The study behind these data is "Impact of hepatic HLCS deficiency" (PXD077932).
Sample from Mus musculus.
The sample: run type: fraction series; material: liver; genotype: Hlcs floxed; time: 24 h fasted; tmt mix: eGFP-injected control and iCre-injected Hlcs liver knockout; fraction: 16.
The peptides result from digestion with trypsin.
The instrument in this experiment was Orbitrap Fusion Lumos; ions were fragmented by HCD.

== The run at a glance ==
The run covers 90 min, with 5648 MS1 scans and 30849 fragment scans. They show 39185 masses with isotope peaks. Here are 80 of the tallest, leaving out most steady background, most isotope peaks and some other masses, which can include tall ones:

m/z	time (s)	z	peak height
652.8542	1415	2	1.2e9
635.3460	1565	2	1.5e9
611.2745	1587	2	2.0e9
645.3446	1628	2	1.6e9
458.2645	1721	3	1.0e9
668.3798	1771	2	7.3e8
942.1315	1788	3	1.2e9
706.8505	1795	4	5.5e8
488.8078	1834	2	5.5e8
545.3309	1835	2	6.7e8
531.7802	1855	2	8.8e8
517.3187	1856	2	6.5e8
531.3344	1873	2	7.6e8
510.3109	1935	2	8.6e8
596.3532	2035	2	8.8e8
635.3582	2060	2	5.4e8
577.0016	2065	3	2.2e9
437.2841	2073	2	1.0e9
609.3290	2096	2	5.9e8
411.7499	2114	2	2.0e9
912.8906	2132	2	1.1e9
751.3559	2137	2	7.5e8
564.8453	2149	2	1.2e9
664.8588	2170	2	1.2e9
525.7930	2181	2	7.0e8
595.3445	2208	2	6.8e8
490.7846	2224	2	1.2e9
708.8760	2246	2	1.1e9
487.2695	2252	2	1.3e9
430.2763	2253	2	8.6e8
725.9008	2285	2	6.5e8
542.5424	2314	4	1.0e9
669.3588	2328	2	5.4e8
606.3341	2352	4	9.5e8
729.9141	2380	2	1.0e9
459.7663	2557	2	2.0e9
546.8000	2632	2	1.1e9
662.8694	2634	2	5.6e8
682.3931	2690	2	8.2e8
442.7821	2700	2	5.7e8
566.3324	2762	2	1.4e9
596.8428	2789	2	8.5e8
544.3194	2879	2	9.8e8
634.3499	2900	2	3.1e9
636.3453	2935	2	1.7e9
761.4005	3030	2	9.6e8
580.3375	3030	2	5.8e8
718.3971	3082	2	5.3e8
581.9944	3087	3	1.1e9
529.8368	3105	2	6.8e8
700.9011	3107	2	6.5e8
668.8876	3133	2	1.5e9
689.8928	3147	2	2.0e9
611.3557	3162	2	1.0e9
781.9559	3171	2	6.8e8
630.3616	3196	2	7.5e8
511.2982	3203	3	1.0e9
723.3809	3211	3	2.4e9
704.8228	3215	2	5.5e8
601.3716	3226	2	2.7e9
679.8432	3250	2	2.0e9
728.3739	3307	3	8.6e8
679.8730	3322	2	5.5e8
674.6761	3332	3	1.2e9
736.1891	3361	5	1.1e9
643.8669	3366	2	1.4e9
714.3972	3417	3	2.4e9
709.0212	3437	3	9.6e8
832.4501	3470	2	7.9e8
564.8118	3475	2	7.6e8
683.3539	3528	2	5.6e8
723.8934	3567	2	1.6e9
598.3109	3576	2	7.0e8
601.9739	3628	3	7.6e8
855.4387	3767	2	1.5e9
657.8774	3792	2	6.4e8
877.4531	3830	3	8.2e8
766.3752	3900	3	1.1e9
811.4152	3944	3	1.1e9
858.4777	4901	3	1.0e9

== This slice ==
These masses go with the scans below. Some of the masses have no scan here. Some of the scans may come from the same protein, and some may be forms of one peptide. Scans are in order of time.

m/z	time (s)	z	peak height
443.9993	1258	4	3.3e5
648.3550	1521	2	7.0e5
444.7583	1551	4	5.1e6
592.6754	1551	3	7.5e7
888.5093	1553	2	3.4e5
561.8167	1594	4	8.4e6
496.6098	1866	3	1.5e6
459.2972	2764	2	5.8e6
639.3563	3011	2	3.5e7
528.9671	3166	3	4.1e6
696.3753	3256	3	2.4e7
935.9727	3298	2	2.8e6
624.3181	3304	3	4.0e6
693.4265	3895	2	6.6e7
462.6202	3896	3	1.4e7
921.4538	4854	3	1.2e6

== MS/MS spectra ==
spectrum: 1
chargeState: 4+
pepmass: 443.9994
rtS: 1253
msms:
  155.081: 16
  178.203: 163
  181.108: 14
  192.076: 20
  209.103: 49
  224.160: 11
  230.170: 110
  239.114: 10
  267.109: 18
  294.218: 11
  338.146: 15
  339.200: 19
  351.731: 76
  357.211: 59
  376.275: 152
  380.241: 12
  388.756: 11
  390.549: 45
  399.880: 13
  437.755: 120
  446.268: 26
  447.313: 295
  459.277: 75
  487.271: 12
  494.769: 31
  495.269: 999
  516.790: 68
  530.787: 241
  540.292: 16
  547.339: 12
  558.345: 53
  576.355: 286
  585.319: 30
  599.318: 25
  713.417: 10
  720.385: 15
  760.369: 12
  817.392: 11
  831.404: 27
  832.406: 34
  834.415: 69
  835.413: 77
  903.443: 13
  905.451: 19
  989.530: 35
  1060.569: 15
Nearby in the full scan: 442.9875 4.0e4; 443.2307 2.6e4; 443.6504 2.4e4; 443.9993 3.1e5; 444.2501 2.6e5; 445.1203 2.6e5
Peak annotations: y1 +K(tmt) at 376.275, y2 +A at 447.313, y2²⁺ at 224.160, y3 +E at 576.355, y4 +H at 713.417, y4²⁺ at 357.211, b1²⁺ +(tmt)-K(tmt) at 294.218, b2²⁺ +D at 351.731, b3²⁺ +G at 380.241, b4²⁺ +D at 437.755, b5 +D at 989.530, b5²⁺ at 495.269, b6 +A at 1060.569, b6²⁺ at 530.787, b7²⁺ +H at 599.318, b7³⁺ at 399.880, y3-H2O at 558.345, internal-AH-CO at 181.108, internal-AH at 209.103, internal-HE-CO at 239.114, internal-HE at 267.109, internal-AHE at 338.146, intact tag at 230.170
Match: (tmt)-K(tmt)DGDDAHEAK(tmt)
ID confidence: confident
Source protein: Integrin alpha-6 (Itga6, Q61739)

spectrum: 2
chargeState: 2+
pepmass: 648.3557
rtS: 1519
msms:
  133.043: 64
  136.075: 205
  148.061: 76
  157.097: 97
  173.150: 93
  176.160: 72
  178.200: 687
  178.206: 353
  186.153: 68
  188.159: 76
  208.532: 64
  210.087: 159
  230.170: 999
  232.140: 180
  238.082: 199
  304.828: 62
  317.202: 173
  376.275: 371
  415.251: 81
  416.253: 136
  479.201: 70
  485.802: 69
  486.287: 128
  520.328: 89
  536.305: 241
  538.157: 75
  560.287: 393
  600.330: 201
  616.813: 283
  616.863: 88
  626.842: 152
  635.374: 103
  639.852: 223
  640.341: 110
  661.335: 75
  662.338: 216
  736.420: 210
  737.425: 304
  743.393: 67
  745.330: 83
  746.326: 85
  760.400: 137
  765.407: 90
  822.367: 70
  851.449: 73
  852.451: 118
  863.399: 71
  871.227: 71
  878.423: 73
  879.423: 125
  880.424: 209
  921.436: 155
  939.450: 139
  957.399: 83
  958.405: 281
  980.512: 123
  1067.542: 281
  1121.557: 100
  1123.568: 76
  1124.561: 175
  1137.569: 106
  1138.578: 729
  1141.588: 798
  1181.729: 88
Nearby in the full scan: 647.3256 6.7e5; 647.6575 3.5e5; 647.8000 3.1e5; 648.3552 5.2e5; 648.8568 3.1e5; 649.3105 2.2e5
Peak annotations: y1 +K(tmt) at 376.275, y2 +C(cam) at 536.305, y3 +V at 635.374, y4 +T at 736.420, y5 +D at 851.449, b1 +(tmt)-S at 317.202, b3 +QD at 560.287, b4 +T at 661.335, b5 +V at 760.400, C(cam) immonium at 133.043, intact tag at 230.170
Match: (tmt)-SQDTVC(cam)K(tmt)
ID confidence: confident
Source protein: Tumor necrosis factor receptor superfamily member 3 (Ltbr, P50284)

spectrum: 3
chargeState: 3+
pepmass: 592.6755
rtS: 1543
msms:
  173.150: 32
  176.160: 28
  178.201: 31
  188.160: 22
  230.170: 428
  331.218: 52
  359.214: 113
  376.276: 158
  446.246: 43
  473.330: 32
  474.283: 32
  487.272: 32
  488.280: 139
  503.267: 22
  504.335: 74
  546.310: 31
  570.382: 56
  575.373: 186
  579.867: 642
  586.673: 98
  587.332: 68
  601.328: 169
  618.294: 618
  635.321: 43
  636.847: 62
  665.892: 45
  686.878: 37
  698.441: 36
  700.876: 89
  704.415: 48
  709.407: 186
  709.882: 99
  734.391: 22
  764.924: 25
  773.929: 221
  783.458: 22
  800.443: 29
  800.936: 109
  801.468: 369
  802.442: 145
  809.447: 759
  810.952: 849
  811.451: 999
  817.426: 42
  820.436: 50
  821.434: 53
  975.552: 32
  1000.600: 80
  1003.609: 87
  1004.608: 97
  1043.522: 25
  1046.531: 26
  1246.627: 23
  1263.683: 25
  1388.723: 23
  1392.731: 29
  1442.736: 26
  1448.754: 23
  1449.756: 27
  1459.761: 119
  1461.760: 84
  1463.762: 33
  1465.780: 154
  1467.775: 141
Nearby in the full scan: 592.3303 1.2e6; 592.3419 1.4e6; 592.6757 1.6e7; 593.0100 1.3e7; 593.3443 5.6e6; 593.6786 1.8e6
Peak annotations: y1 +K(tmt) at 376.276, y2 +Q at 504.335, y3 +A at 575.373, y4 +E at 704.415, y5 +P at 801.468, y6²⁺ +K(tmt) at 579.867, y8²⁺ +GD at 665.892, y9²⁺ +S at 709.407, b1 +(tmt)-E at 359.214, b2 +S at 446.246, b3 +G at 503.267, b4 +D at 618.294, b5 +K(tmt) at 975.552, b5²⁺ at 488.280, b7²⁺ +PE at 601.328, b8²⁺ +A at 636.847, b9²⁺ +Q at 700.876, y5-H2O at 783.458, a1 at 331.218, parent-H2O³⁺ at 586.673, intact tag at 230.170
Match: (tmt)-ESGDK(tmt)PEAQK(tmt)
ID confidence: confident
Source protein: Hypoxia up-regulated protein 1 (Hyou1, Q9JKR6)

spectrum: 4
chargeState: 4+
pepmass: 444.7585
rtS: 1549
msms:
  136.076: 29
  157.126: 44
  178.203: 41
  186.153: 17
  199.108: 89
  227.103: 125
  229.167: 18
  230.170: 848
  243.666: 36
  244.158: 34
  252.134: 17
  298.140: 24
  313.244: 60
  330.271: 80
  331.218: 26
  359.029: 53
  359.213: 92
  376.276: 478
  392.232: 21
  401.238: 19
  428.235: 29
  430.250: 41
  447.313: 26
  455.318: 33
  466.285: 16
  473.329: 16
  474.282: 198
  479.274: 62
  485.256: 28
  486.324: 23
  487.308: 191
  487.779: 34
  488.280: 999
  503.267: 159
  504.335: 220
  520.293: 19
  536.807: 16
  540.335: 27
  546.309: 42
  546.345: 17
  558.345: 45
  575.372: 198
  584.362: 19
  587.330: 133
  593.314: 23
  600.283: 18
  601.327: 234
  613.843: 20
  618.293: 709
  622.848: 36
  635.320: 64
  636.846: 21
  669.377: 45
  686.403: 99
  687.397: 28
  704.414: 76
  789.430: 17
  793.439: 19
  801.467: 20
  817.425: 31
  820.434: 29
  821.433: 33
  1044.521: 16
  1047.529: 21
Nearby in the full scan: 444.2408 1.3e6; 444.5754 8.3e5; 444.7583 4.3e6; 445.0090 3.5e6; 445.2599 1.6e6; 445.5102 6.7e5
The same neutral mass as scan 3, at another charge and at about the same time. Shared peaks include that scan's b5²⁺, b7²⁺, b8²⁺, y1, y2, y3, y4 and y5.
Peak annotations: y1 +K(tmt) at 376.276, y2 +Q at 504.335, y3 +A at 575.372, y4 +E at 704.414, y5 +P at 801.467, y5²⁺ at 401.238, b1 +(tmt)-E at 359.213, b3 +SG at 503.267, b4 +D at 618.293, b5²⁺ +K(tmt) at 488.280, b6²⁺ +P at 536.807, b7²⁺ +E at 601.327, b8²⁺ +A at 636.846, y2-H2O at 486.324, y2-NH3 at 487.308, y2-NH3²⁺ at 244.158, y3-NH3 at 558.345, y4-H2O at 686.403, y5-H2O²⁺ at 392.232, b2-H2O at 428.235, b3-H2O at 485.256, b4-H2O at 600.283, b5-H2O²⁺ at 479.274, a1 at 331.218, internal-PE-CO at 199.108, internal-PE at 227.103, internal-PEA at 298.140, internal-K(tmt)P at 455.318, internal-K(tmt)PE at 584.362, intact tag at 230.170
Match: (tmt)-ESGDK(tmt)PEAQK(tmt)
ID confidence: confident
Source protein: Hypoxia up-regulated protein 1 (Hyou1, Q9JKR6)

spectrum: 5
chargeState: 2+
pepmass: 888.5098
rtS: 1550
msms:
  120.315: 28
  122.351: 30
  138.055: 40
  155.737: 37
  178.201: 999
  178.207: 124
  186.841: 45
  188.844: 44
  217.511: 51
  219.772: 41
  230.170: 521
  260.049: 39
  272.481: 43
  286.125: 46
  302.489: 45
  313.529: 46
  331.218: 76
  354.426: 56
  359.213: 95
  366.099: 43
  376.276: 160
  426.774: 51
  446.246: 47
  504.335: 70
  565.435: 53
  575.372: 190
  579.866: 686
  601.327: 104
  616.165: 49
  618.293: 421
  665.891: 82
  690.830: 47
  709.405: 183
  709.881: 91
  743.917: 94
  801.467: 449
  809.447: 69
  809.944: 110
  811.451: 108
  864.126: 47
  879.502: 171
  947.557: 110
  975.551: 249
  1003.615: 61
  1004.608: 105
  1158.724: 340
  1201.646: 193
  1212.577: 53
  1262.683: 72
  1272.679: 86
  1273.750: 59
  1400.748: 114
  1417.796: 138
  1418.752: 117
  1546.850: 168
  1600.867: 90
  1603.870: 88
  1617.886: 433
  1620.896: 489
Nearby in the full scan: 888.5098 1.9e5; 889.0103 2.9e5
The same neutral mass as scan 4, at another charge and at about the same time. Recurring here: scan 4's b1, b4, b7²⁺, y1, y2, y3 and y5.
Peak annotations: y1 +K(tmt) at 376.276, y2 +Q at 504.335, y3 +A at 575.372, y5 +PE at 801.467, y6 +K(tmt) at 1158.724, y6²⁺ at 579.866, y7 +D at 1273.750, y8²⁺ +G at 665.891, y9 +S at 1417.796, y9²⁺ at 709.405, b1 +(tmt)-E at 359.213, b2 +S at 446.246, b4 +GD at 618.293, b5 +K(tmt) at 975.551, b7 +PE at 1201.646, b7²⁺ at 601.327, b8 +A at 1272.679, b9 +Q at 1400.748, a1 at 331.218, a5 at 947.557, parent-H2O²⁺ at 879.502, intact tag at 230.170
Match: (tmt)-ESGDK(tmt)PEAQK(tmt)
ID confidence: confident
Source protein: Hypoxia up-regulated protein 1 (Hyou1, Q9JKR6)

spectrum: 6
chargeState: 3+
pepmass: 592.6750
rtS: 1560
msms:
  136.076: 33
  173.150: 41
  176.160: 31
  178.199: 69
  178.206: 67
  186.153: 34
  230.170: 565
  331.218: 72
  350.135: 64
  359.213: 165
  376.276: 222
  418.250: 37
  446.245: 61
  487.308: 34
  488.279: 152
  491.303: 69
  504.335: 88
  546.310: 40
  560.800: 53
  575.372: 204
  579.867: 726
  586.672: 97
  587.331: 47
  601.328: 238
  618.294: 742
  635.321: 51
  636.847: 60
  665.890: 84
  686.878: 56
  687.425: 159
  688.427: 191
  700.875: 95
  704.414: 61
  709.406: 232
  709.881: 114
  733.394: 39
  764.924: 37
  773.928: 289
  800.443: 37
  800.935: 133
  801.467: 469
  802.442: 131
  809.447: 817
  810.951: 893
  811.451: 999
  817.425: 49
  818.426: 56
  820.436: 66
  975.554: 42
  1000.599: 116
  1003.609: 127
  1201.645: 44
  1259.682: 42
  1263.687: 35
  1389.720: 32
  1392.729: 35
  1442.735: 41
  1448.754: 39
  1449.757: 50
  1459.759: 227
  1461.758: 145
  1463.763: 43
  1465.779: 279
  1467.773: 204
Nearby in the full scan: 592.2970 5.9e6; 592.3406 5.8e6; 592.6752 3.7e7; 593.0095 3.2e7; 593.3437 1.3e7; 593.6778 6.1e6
The same precursor as scan 3 and at about the same time. The peaks in common include that scan's y1, y2, y3, y4, y5, y6²⁺, y8²⁺ and y9²⁺.
Peak annotations: y1 +K(tmt) at 376.276, y2 +Q at 504.335, y3 +A at 575.372, y4 +E at 704.414, y5 +P at 801.467, y6²⁺ +K(tmt) at 579.867, y8²⁺ +GD at 665.890, y9²⁺ +S at 709.406, b1 +(tmt)-E at 359.213, b2 +S at 446.245, b4 +GD at 618.294, b5 +K(tmt) at 975.554, b5²⁺ at 488.279, b7 +PE at 1201.645, b7²⁺ at 601.328, b8²⁺ +A at 636.847, b9²⁺ +Q at 700.875, y2-NH3 at 487.308, a1 at 331.218, a2 at 418.250, parent-H2O³⁺ at 586.672, intact tag at 230.170
Match: (tmt)-ESGDK(tmt)PEAQK(tmt)
ID confidence: confident
Source protein: Hypoxia up-regulated protein 1 (Hyou1, Q9JKR6)

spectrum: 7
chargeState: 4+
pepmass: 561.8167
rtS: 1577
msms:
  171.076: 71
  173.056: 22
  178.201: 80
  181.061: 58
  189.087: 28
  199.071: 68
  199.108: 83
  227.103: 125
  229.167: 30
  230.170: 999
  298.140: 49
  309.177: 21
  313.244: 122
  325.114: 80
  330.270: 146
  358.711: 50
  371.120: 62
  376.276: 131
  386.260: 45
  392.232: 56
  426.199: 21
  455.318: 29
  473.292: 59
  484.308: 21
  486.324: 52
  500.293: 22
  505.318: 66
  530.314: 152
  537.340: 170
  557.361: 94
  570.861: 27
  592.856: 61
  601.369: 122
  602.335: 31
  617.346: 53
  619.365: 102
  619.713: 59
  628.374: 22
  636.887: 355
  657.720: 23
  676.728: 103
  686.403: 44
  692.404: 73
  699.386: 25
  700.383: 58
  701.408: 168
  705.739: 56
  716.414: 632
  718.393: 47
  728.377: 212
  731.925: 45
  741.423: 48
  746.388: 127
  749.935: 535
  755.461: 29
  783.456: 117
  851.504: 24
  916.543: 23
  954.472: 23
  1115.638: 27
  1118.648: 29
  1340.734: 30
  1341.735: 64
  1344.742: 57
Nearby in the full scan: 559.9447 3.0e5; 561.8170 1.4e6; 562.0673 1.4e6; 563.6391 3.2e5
Peak annotations: y1 +K(tmt) at 376.276, y2 +E at 505.318, y3 +N at 619.365, y4 +P at 716.414, y4²⁺ at 358.711, y5²⁺ +K(tmt) at 537.340, y6²⁺ +Q at 601.369, y7²⁺ +A at 636.887, y8²⁺ +E at 701.408, y9²⁺ +P at 749.935, y9³⁺ at 500.293, y11³⁺ +DK(tmt) at 657.720, y12³⁺ +G at 676.728, y13³⁺ +S at 705.739, b5 at 746.388, y3-NH3 at 602.335, y4-NH3 at 699.386, y6-NH3²⁺ at 592.856, y7-NH3²⁺ at 628.374, y8-H2O²⁺ at 692.404, y9-NH3²⁺ at 741.423, b2-H2O at 199.071, b4-H2O at 371.120, b5-H2O at 728.377, b7-H2O at 954.472, a2 at 189.087, a5 at 718.393, internal-GD at 173.056, internal-PE-CO at 199.108, internal-PE at 227.103, internal-PEA at 298.140, internal-PEAQ at 426.199, internal-K(tmt)P at 455.318, internal-DK(tmt) at 473.292, internal-QK(tmt) at 486.324, internal-GDK(tmt) at 530.314, internal-AQK(tmt) at 557.361, internal-SGDK(tmt) at 617.346, internal-EAQK(tmt) at 686.403, internal-PEAQK(tmt) at 783.456, intact tag at 230.170
Match: ESGDK(tmt)PEAQK(tmt)PNEK(tmt)
ID confidence: confident
Source protein: Hypoxia up-regulated protein 1 (Hyou1, Q9JKR6)

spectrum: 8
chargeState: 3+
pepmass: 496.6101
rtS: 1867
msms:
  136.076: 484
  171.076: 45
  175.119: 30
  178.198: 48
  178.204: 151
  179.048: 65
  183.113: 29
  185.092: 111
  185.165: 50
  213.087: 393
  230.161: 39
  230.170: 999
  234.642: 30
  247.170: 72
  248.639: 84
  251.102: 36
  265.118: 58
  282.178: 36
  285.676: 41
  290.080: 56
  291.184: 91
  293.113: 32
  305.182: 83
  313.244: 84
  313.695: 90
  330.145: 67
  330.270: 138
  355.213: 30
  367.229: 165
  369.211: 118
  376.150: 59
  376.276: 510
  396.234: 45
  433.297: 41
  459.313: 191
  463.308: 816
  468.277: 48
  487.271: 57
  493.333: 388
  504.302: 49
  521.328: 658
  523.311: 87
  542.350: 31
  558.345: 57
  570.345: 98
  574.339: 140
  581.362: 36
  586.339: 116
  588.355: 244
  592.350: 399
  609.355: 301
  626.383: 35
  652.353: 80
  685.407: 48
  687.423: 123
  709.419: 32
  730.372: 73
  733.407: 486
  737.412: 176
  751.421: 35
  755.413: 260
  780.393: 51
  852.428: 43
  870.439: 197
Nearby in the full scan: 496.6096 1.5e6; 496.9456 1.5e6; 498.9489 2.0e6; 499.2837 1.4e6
Peak annotations: y1 +K(tmt) at 376.276, y2 +S at 463.308, y3 +E at 592.350, y4 +Y at 755.413, y5 +D at 870.439, b2 +K(tmt)Y at 521.328, b4 +PD at 733.407, y3-H2O at 574.339, y5-H2O at 852.428, b2-NH3 at 504.302, a1 at 330.270, a2 at 493.333, internal-PD-CO at 185.092, internal-PD at 213.087, internal-YE-CO at 265.118, internal-YE at 293.113, internal-YPD at 376.150, Y immonium at 136.076, intact tag at 230.170
Match: K(tmt)YPDYESK(tmt)
ID confidence: leaning
Other possibilities: (tmt)-KYPDYESK(tmt) (doubtful)
Source protein: Hypoxia up-regulated protein 1 (Hyou1, Q9JKR6)

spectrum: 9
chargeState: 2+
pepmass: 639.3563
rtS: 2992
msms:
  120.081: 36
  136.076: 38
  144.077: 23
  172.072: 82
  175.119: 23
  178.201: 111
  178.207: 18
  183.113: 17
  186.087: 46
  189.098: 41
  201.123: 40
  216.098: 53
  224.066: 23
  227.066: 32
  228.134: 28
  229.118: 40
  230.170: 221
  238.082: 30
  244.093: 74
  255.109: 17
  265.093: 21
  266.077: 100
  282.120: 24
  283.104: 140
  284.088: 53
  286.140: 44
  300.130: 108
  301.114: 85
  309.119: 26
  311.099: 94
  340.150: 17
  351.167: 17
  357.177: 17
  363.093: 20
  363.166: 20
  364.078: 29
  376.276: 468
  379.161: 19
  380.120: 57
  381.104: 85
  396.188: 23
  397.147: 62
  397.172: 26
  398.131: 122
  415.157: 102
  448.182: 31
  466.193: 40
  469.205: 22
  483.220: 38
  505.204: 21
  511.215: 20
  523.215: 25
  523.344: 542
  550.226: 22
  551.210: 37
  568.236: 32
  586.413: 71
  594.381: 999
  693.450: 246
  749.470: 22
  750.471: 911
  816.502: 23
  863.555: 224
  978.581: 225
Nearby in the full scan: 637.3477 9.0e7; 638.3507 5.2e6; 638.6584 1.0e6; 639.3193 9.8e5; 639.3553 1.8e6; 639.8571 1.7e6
Peak annotations: y1 +K(tmt) at 376.276, y2 +F at 523.344, y3 +A at 594.381, y4 +V at 693.450, y5 +G at 750.471, y6 +L at 863.555, y7 +D at 978.581, b2 +NG at 172.072, b3 +Q at 300.130, b4 +D at 415.157, b3-H2O at 282.120, b3-NH3 at 283.104, b4-H2O at 397.147, b4-NH3 at 398.131, b5-NH3 at 511.215, b6-NH3 at 568.236, a2 at 144.077, internal-GQ at 186.087, internal-DL-CO at 201.123, internal-QD-CO at 216.098, internal-GVA at 228.134, internal-DL at 229.118, internal-QD at 244.093, internal-DLG at 286.140, internal-GQD at 301.114, internal-QDL at 357.177, F immonium at 120.081, intact tag at 230.170
Match: NGQDLGVAFK(tmt)
ID confidence: confident
Source protein: Heterogeneous nuclear ribonucleoprotein U (Hnrnpu, Q8VEK3)

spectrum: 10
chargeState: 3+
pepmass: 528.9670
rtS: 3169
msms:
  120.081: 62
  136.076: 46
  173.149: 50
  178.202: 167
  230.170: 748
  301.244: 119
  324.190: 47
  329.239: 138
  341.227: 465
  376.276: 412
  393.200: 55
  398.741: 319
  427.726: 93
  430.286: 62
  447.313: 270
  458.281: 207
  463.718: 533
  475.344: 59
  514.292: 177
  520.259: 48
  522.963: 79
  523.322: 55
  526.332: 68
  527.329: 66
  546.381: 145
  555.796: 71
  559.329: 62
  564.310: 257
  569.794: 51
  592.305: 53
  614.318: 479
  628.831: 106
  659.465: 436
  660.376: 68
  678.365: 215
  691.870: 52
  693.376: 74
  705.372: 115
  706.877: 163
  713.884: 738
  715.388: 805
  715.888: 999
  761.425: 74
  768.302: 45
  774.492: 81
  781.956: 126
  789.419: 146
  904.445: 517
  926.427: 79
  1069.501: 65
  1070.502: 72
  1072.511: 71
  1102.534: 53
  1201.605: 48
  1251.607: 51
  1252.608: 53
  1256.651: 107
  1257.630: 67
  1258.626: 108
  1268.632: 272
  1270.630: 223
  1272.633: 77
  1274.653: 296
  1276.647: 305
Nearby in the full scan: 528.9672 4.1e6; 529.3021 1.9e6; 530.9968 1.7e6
Peak annotations: y1 +K(tmt) at 376.276, y2 +A at 447.313, y3 +V at 546.381, y4 +L at 659.465, y5²⁺ +D(na) at 398.741, y8²⁺ +TTE at 564.310, y9 +E at 1256.651, y9²⁺ at 628.831, b1 +(tmt)-V at 329.239, b2 +E at 458.281, b3 +T at 559.329, b4 +T at 660.376, b5 +E at 789.419, b6 +D(na) at 926.427, y8-NH3²⁺ at 555.796, a1 at 301.244, a2 at 430.286, a5 at 761.425, parent-H2O³⁺ at 522.963, intact tag at 230.170
Match: (tmt)-VETTEDLVAK(tmt) + a sodium ion in place of a proton (+21.982 Da) (site open)
ID confidence: fairly confident
Source protein: Electron transfer flavoprotein subunit beta (Etfb, Q9DCW4)

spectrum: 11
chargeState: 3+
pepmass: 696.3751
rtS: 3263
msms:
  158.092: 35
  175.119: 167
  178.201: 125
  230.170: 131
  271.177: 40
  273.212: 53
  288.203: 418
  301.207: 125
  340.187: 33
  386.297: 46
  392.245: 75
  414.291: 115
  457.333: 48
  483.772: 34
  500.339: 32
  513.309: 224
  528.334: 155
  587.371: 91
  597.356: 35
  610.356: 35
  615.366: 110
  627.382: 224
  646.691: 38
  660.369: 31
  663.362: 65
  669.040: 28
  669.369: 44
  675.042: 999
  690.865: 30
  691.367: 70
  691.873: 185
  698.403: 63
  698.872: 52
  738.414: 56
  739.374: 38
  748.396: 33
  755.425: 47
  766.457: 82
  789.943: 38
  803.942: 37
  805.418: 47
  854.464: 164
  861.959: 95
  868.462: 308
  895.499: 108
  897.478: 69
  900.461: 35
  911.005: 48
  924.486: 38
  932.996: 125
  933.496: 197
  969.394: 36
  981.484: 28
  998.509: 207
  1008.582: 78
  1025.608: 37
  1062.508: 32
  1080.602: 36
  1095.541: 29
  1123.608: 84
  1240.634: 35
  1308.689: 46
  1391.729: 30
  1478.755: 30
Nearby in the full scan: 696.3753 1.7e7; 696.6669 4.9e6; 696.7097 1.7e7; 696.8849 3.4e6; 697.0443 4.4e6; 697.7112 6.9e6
Peak annotations: y1 +R at 175.119, y2 +L at 288.203, y5 +PLE at 627.382, y6²⁺ +R at 392.245, y8 +LE at 1025.608, y8²⁺ at 513.309, y11²⁺ +GQD at 663.362, b1 +(tmt)-A at 301.207, b2 +L at 414.291, b3 +N at 528.334, b4 +S at 615.366, b8 at 1062.508, b14²⁺ at 900.461, y1-NH3 at 158.092, y2-NH3 at 271.177, y5-NH3 at 610.356, y6-NH3 at 766.457, y7-NH3 at 895.499, y8-NH3 at 1008.582, y9-NH3 at 1123.608, y11-NH3 at 1308.689, b4-H2O at 597.356, b5-CH4SO at 698.403, b6-CH4SO at 755.425, b8-CH4SO at 998.509, b10-CH4SO at 1240.634, a1 at 273.212, a2 at 386.297, a3 at 500.339, a4 at 587.371, parent-CH4SO³⁺ at 675.042, internal-PLE at 340.187, intact tag at 230.170
Match: (tmt)-ALNSM(ox)GQDLERPLELR
ID confidence: confident
Source protein: Desmoglein-1 (DSG1, Q02413, Homo sapiens), a common contaminant

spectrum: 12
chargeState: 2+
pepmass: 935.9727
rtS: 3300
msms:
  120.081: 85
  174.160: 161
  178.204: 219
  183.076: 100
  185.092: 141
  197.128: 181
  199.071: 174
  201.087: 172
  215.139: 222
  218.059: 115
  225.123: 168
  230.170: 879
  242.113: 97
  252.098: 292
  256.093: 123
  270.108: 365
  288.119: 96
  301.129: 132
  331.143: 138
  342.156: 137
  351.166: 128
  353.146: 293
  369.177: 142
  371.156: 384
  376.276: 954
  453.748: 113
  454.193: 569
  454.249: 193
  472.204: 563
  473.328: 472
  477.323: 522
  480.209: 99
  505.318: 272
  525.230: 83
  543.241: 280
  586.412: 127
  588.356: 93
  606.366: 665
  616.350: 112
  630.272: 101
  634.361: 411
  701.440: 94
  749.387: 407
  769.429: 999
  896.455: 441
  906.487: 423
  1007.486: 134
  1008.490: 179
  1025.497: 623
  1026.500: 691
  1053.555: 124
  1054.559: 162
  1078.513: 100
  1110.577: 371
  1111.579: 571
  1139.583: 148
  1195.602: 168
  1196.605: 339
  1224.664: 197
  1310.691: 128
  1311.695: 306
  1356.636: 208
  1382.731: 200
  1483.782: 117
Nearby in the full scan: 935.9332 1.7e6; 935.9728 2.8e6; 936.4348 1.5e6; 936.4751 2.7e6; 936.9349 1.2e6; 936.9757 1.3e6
Peak annotations: y1 +K(tmt) at 376.276, y2 +T at 477.323, y3 +E at 606.366, y4 +Y at 769.429, y5 +H at 906.487, y6 +F at 1053.555, y7 +G at 1110.577, y9 +SL at 1310.691, b2 +(ac)-AS at 201.087, b3 +S at 288.119, y3-H2O at 588.356, b2-H2O at 183.076, b3-H2O at 270.108, b4-H2O at 371.156, b5-H2O at 472.204, b6-H2O at 543.241, b7-H2O at 630.272, internal-GFH at 342.156, F immonium at 120.081, intact tag at 230.170, y6 isotope at 1054.559
Match: (ac)-ASSTTASLGFHYETK(tmt)
ID confidence: confident
Source protein: Bcl-2-like protein 13 (Bcl2l13, P59017)

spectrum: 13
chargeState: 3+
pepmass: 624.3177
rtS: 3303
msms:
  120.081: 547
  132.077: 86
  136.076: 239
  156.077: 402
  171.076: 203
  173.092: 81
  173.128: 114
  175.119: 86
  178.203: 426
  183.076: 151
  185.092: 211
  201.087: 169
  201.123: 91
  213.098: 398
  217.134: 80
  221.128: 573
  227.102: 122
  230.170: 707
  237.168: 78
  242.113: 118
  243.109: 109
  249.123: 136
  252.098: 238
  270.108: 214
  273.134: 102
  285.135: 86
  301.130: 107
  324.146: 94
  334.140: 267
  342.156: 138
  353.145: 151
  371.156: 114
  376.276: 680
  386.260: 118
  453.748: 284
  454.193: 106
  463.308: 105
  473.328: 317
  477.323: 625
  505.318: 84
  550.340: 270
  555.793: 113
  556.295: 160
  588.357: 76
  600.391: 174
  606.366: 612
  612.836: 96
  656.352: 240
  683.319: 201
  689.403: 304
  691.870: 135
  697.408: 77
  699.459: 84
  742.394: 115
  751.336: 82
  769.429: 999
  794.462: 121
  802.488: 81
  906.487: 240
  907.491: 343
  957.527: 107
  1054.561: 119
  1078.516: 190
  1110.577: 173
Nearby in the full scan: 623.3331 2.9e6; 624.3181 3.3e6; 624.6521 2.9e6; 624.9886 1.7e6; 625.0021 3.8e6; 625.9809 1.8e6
Same neutral mass as scan 12, at another charge and at about the same time. The peaks in common include that scan's b2, y1, y2, y3, y4, y5 and y7.
Peak annotations: y1 +K(tmt) at 376.276, y2 +T at 477.323, y3 +E at 606.366, y4 +Y at 769.429, y5 +H at 906.487, y5²⁺ at 453.748, y7 +GF at 1110.577, y7²⁺ at 555.793, b2 +(ac)-AS at 201.087, y3-H2O at 588.357, b2-H2O at 183.076, b3-H2O at 270.108, b4-H2O at 371.156, a2 at 173.092, internal-GFH at 342.156, F immonium at 120.081, Y immonium at 136.076, intact tag at 230.170
Match: (ac)-ASSTTASLGFHYETK(tmt)
ID confidence: confident
Source protein: Bcl-2-like protein 13 (Bcl2l13, P59017)

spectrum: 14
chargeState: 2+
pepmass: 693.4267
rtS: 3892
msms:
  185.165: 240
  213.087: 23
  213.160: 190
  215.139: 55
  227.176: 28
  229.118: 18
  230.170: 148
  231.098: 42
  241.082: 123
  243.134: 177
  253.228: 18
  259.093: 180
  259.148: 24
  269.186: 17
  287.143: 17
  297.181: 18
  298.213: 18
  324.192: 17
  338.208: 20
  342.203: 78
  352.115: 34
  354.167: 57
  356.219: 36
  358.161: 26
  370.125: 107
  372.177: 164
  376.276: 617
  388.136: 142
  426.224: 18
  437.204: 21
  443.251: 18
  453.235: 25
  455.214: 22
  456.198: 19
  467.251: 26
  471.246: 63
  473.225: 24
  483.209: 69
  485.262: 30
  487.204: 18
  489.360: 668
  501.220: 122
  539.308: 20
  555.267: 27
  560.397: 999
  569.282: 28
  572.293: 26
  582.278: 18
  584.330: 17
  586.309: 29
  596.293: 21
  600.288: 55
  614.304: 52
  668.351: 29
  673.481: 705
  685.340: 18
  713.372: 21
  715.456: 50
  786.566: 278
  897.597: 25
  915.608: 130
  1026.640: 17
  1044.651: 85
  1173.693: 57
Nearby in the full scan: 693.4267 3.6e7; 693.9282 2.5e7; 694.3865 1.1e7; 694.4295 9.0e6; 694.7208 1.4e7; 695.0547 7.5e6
Peak annotations: y1 +K(tmt) at 376.276, y2 +L at 489.360, y3 +A at 560.397, y4 +L at 673.481, y5 +L at 786.566, y6 +E at 915.608, y7 +E at 1044.651, y8 +E at 1173.693, b2 +VL at 213.160, b3 +E at 342.203, b4 +E at 471.246, b5 +E at 600.288, b6 +L at 713.372, y6-H2O at 897.597, y7-H2O at 1026.640, b3-H2O at 324.192, b4-H2O at 453.235, b5-H2O at 582.278, a2 at 185.165, a4 at 443.251, a5 at 572.293, internal-LE-CO at 215.139, internal-LL at 227.176, internal-EE-CO at 231.098, internal-EE-H2O at 241.082, internal-LE at 243.134, internal-EE at 259.093, internal-LLA at 298.213, internal-ELL-H2O at 338.208, internal-LEE-H2O at 354.167, internal-ELL at 356.219, internal-EEE-H2O at 370.125, internal-LEE at 372.177, internal-EEE at 388.136, internal-EELL at 485.262, internal-LEEE at 501.220, intact tag at 230.170
Match: VLEEELLALK(tmt)
ID confidence: confident
Source protein: 3-hydroxyisobutyryl-CoA hydrolase, mitochondrial (Hibch, Q8QZS1)

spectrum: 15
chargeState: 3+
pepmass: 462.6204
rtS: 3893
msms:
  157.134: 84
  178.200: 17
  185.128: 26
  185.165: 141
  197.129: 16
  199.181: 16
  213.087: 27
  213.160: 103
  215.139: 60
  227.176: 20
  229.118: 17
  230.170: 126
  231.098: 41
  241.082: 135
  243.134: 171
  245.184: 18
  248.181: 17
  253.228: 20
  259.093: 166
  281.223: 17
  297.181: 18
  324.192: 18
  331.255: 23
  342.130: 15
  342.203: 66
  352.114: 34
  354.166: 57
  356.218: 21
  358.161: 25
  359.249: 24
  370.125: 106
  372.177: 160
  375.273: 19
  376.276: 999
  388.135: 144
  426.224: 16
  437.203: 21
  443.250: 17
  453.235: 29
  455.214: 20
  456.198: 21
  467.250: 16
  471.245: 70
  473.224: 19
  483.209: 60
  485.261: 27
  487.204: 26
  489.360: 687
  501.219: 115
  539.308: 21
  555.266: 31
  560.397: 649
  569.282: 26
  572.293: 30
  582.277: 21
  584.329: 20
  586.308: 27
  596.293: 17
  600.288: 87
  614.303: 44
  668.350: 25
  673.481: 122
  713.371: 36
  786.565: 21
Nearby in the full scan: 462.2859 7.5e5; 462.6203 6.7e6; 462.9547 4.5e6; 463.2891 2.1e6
Same neutral mass as scan 14, in a different charge state and at about the same time. The peaks in common include scan 14's b4, b5, b6, y1, y2, y3, y4 and y5.
Peak annotations: y1 +K(tmt) at 376.276, y2 +L at 489.360, y2²⁺ at 245.184, y3 +A at 560.397, y4 +L at 673.481, y5 +L at 786.565, b2 +VL at 213.160, b3 +E at 342.203, b4 +E at 471.245, b5 +E at 600.288, b6 +L at 713.371, y1-NH3 at 359.249, b3-H2O at 324.192, b4-H2O at 453.235, b5-H2O at 582.277, a2 at 185.165, a4 at 443.250, a5 at 572.293, internal-LA-CO at 157.134, internal-LA at 185.128, internal-LL-CO at 199.181, internal-LE-CO at 215.139, internal-LL at 227.176, internal-EE-CO at 231.098, internal-EE-H2O at 241.082, internal-LE at 243.134, internal-EE at 259.093, internal-LEE-H2O at 354.166, internal-ELL at 356.218, internal-EEE-H2O at 370.125, internal-LEE at 372.177, internal-EEE at 388.135, internal-EELL at 485.261, internal-LEEE at 501.219, intact tag at 230.170
Match: VLEEELLALK(tmt)
ID confidence: confident
Source protein: 3-hydroxyisobutyryl-CoA hydrolase, mitochondrial (Hibch, Q8QZS1)

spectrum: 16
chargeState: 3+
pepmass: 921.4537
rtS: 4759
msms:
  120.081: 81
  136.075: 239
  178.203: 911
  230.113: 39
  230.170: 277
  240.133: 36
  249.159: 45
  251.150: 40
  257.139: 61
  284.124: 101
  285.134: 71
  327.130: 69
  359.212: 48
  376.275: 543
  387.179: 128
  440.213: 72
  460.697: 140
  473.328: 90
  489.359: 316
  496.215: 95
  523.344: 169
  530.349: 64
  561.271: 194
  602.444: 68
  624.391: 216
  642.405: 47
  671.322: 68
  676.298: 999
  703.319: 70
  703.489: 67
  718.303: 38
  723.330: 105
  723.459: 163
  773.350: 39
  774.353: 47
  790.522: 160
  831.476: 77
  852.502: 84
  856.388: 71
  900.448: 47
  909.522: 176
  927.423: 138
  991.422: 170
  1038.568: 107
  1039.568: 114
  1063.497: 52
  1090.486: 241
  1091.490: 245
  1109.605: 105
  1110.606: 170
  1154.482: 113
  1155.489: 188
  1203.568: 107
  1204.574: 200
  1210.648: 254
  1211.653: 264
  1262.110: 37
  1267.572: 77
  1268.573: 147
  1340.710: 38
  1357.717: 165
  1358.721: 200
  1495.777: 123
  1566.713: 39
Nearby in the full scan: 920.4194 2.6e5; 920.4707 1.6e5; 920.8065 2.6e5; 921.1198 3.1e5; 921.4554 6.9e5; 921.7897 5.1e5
Peak annotations: -
Match: no reliable match
Some peaks fit a peptide that may have been co-isolated: (tmt)-ESDDPM(ox)AYIHFTAEGEVTFK(tmt)/3 at m/z 921.12, with y1 at 376.275, y2 at 523.344, b3 at 561.271, y3 at 624.391, b4 at 676.298, y4 at 723.459, b5 at 773.350, y5 at 852.502, y6 at 909.522, b7 at 991.422, y7 at 1038.568, y8 at 1109.605, b8 at 1154.482, y9 at 1210.648, b9 at 1267.572, y10 at 1357.717

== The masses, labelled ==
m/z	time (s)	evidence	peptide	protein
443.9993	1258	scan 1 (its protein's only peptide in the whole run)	(tmt)-K(tmt)DGDDAHEAK(tmt)	Itga6 (rests on one peptide)
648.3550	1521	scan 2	(tmt)-SQDTVC(cam)K(tmt)	Ltbr
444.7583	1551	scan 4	(tmt)-ESGDK(tmt)PEAQK(tmt)	Hyou1
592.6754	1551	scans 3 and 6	(tmt)-ESGDK(tmt)PEAQK(tmt)	Hyou1
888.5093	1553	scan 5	(tmt)-ESGDK(tmt)PEAQK(tmt)	Hyou1
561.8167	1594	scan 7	ESGDK(tmt)PEAQK(tmt)PNEK(tmt)	Hyou1
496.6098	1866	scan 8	K(tmt)YPDYESK(tmt) (site uncertain)	Hyou1
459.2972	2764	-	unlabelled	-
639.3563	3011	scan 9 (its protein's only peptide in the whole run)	NGQDLGVAFK(tmt)	Hnrnpu (rests on one peptide)
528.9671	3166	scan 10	(tmt)-VETTEDLVAK(tmt) + a sodium ion in place of a proton (+21.982 Da) (site open)	Etfb
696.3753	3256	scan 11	(tmt)-ALNSM(ox)GQDLERPLELR	DSG1 of Homo sapiens, a contaminant
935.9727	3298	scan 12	(ac)-ASSTTASLGFHYETK(tmt)	Bcl2l13
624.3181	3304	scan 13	(ac)-ASSTTASLGFHYETK(tmt)	Bcl2l13
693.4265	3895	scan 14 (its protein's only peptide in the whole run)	VLEEELLALK(tmt)	Hibch (rests on one peptide)
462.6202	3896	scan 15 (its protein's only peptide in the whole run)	VLEEELLALK(tmt)	Hibch (rests on one peptide)
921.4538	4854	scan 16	unlabelled	-

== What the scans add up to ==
- Scans 3, 4, 5, 6, 7 and 8: 3 peptides of Hypoxia up-regulated protein 1 (Hyou1, Q9JKR6). These scans cover residues 530-537 and 656-669 of its 999 residues.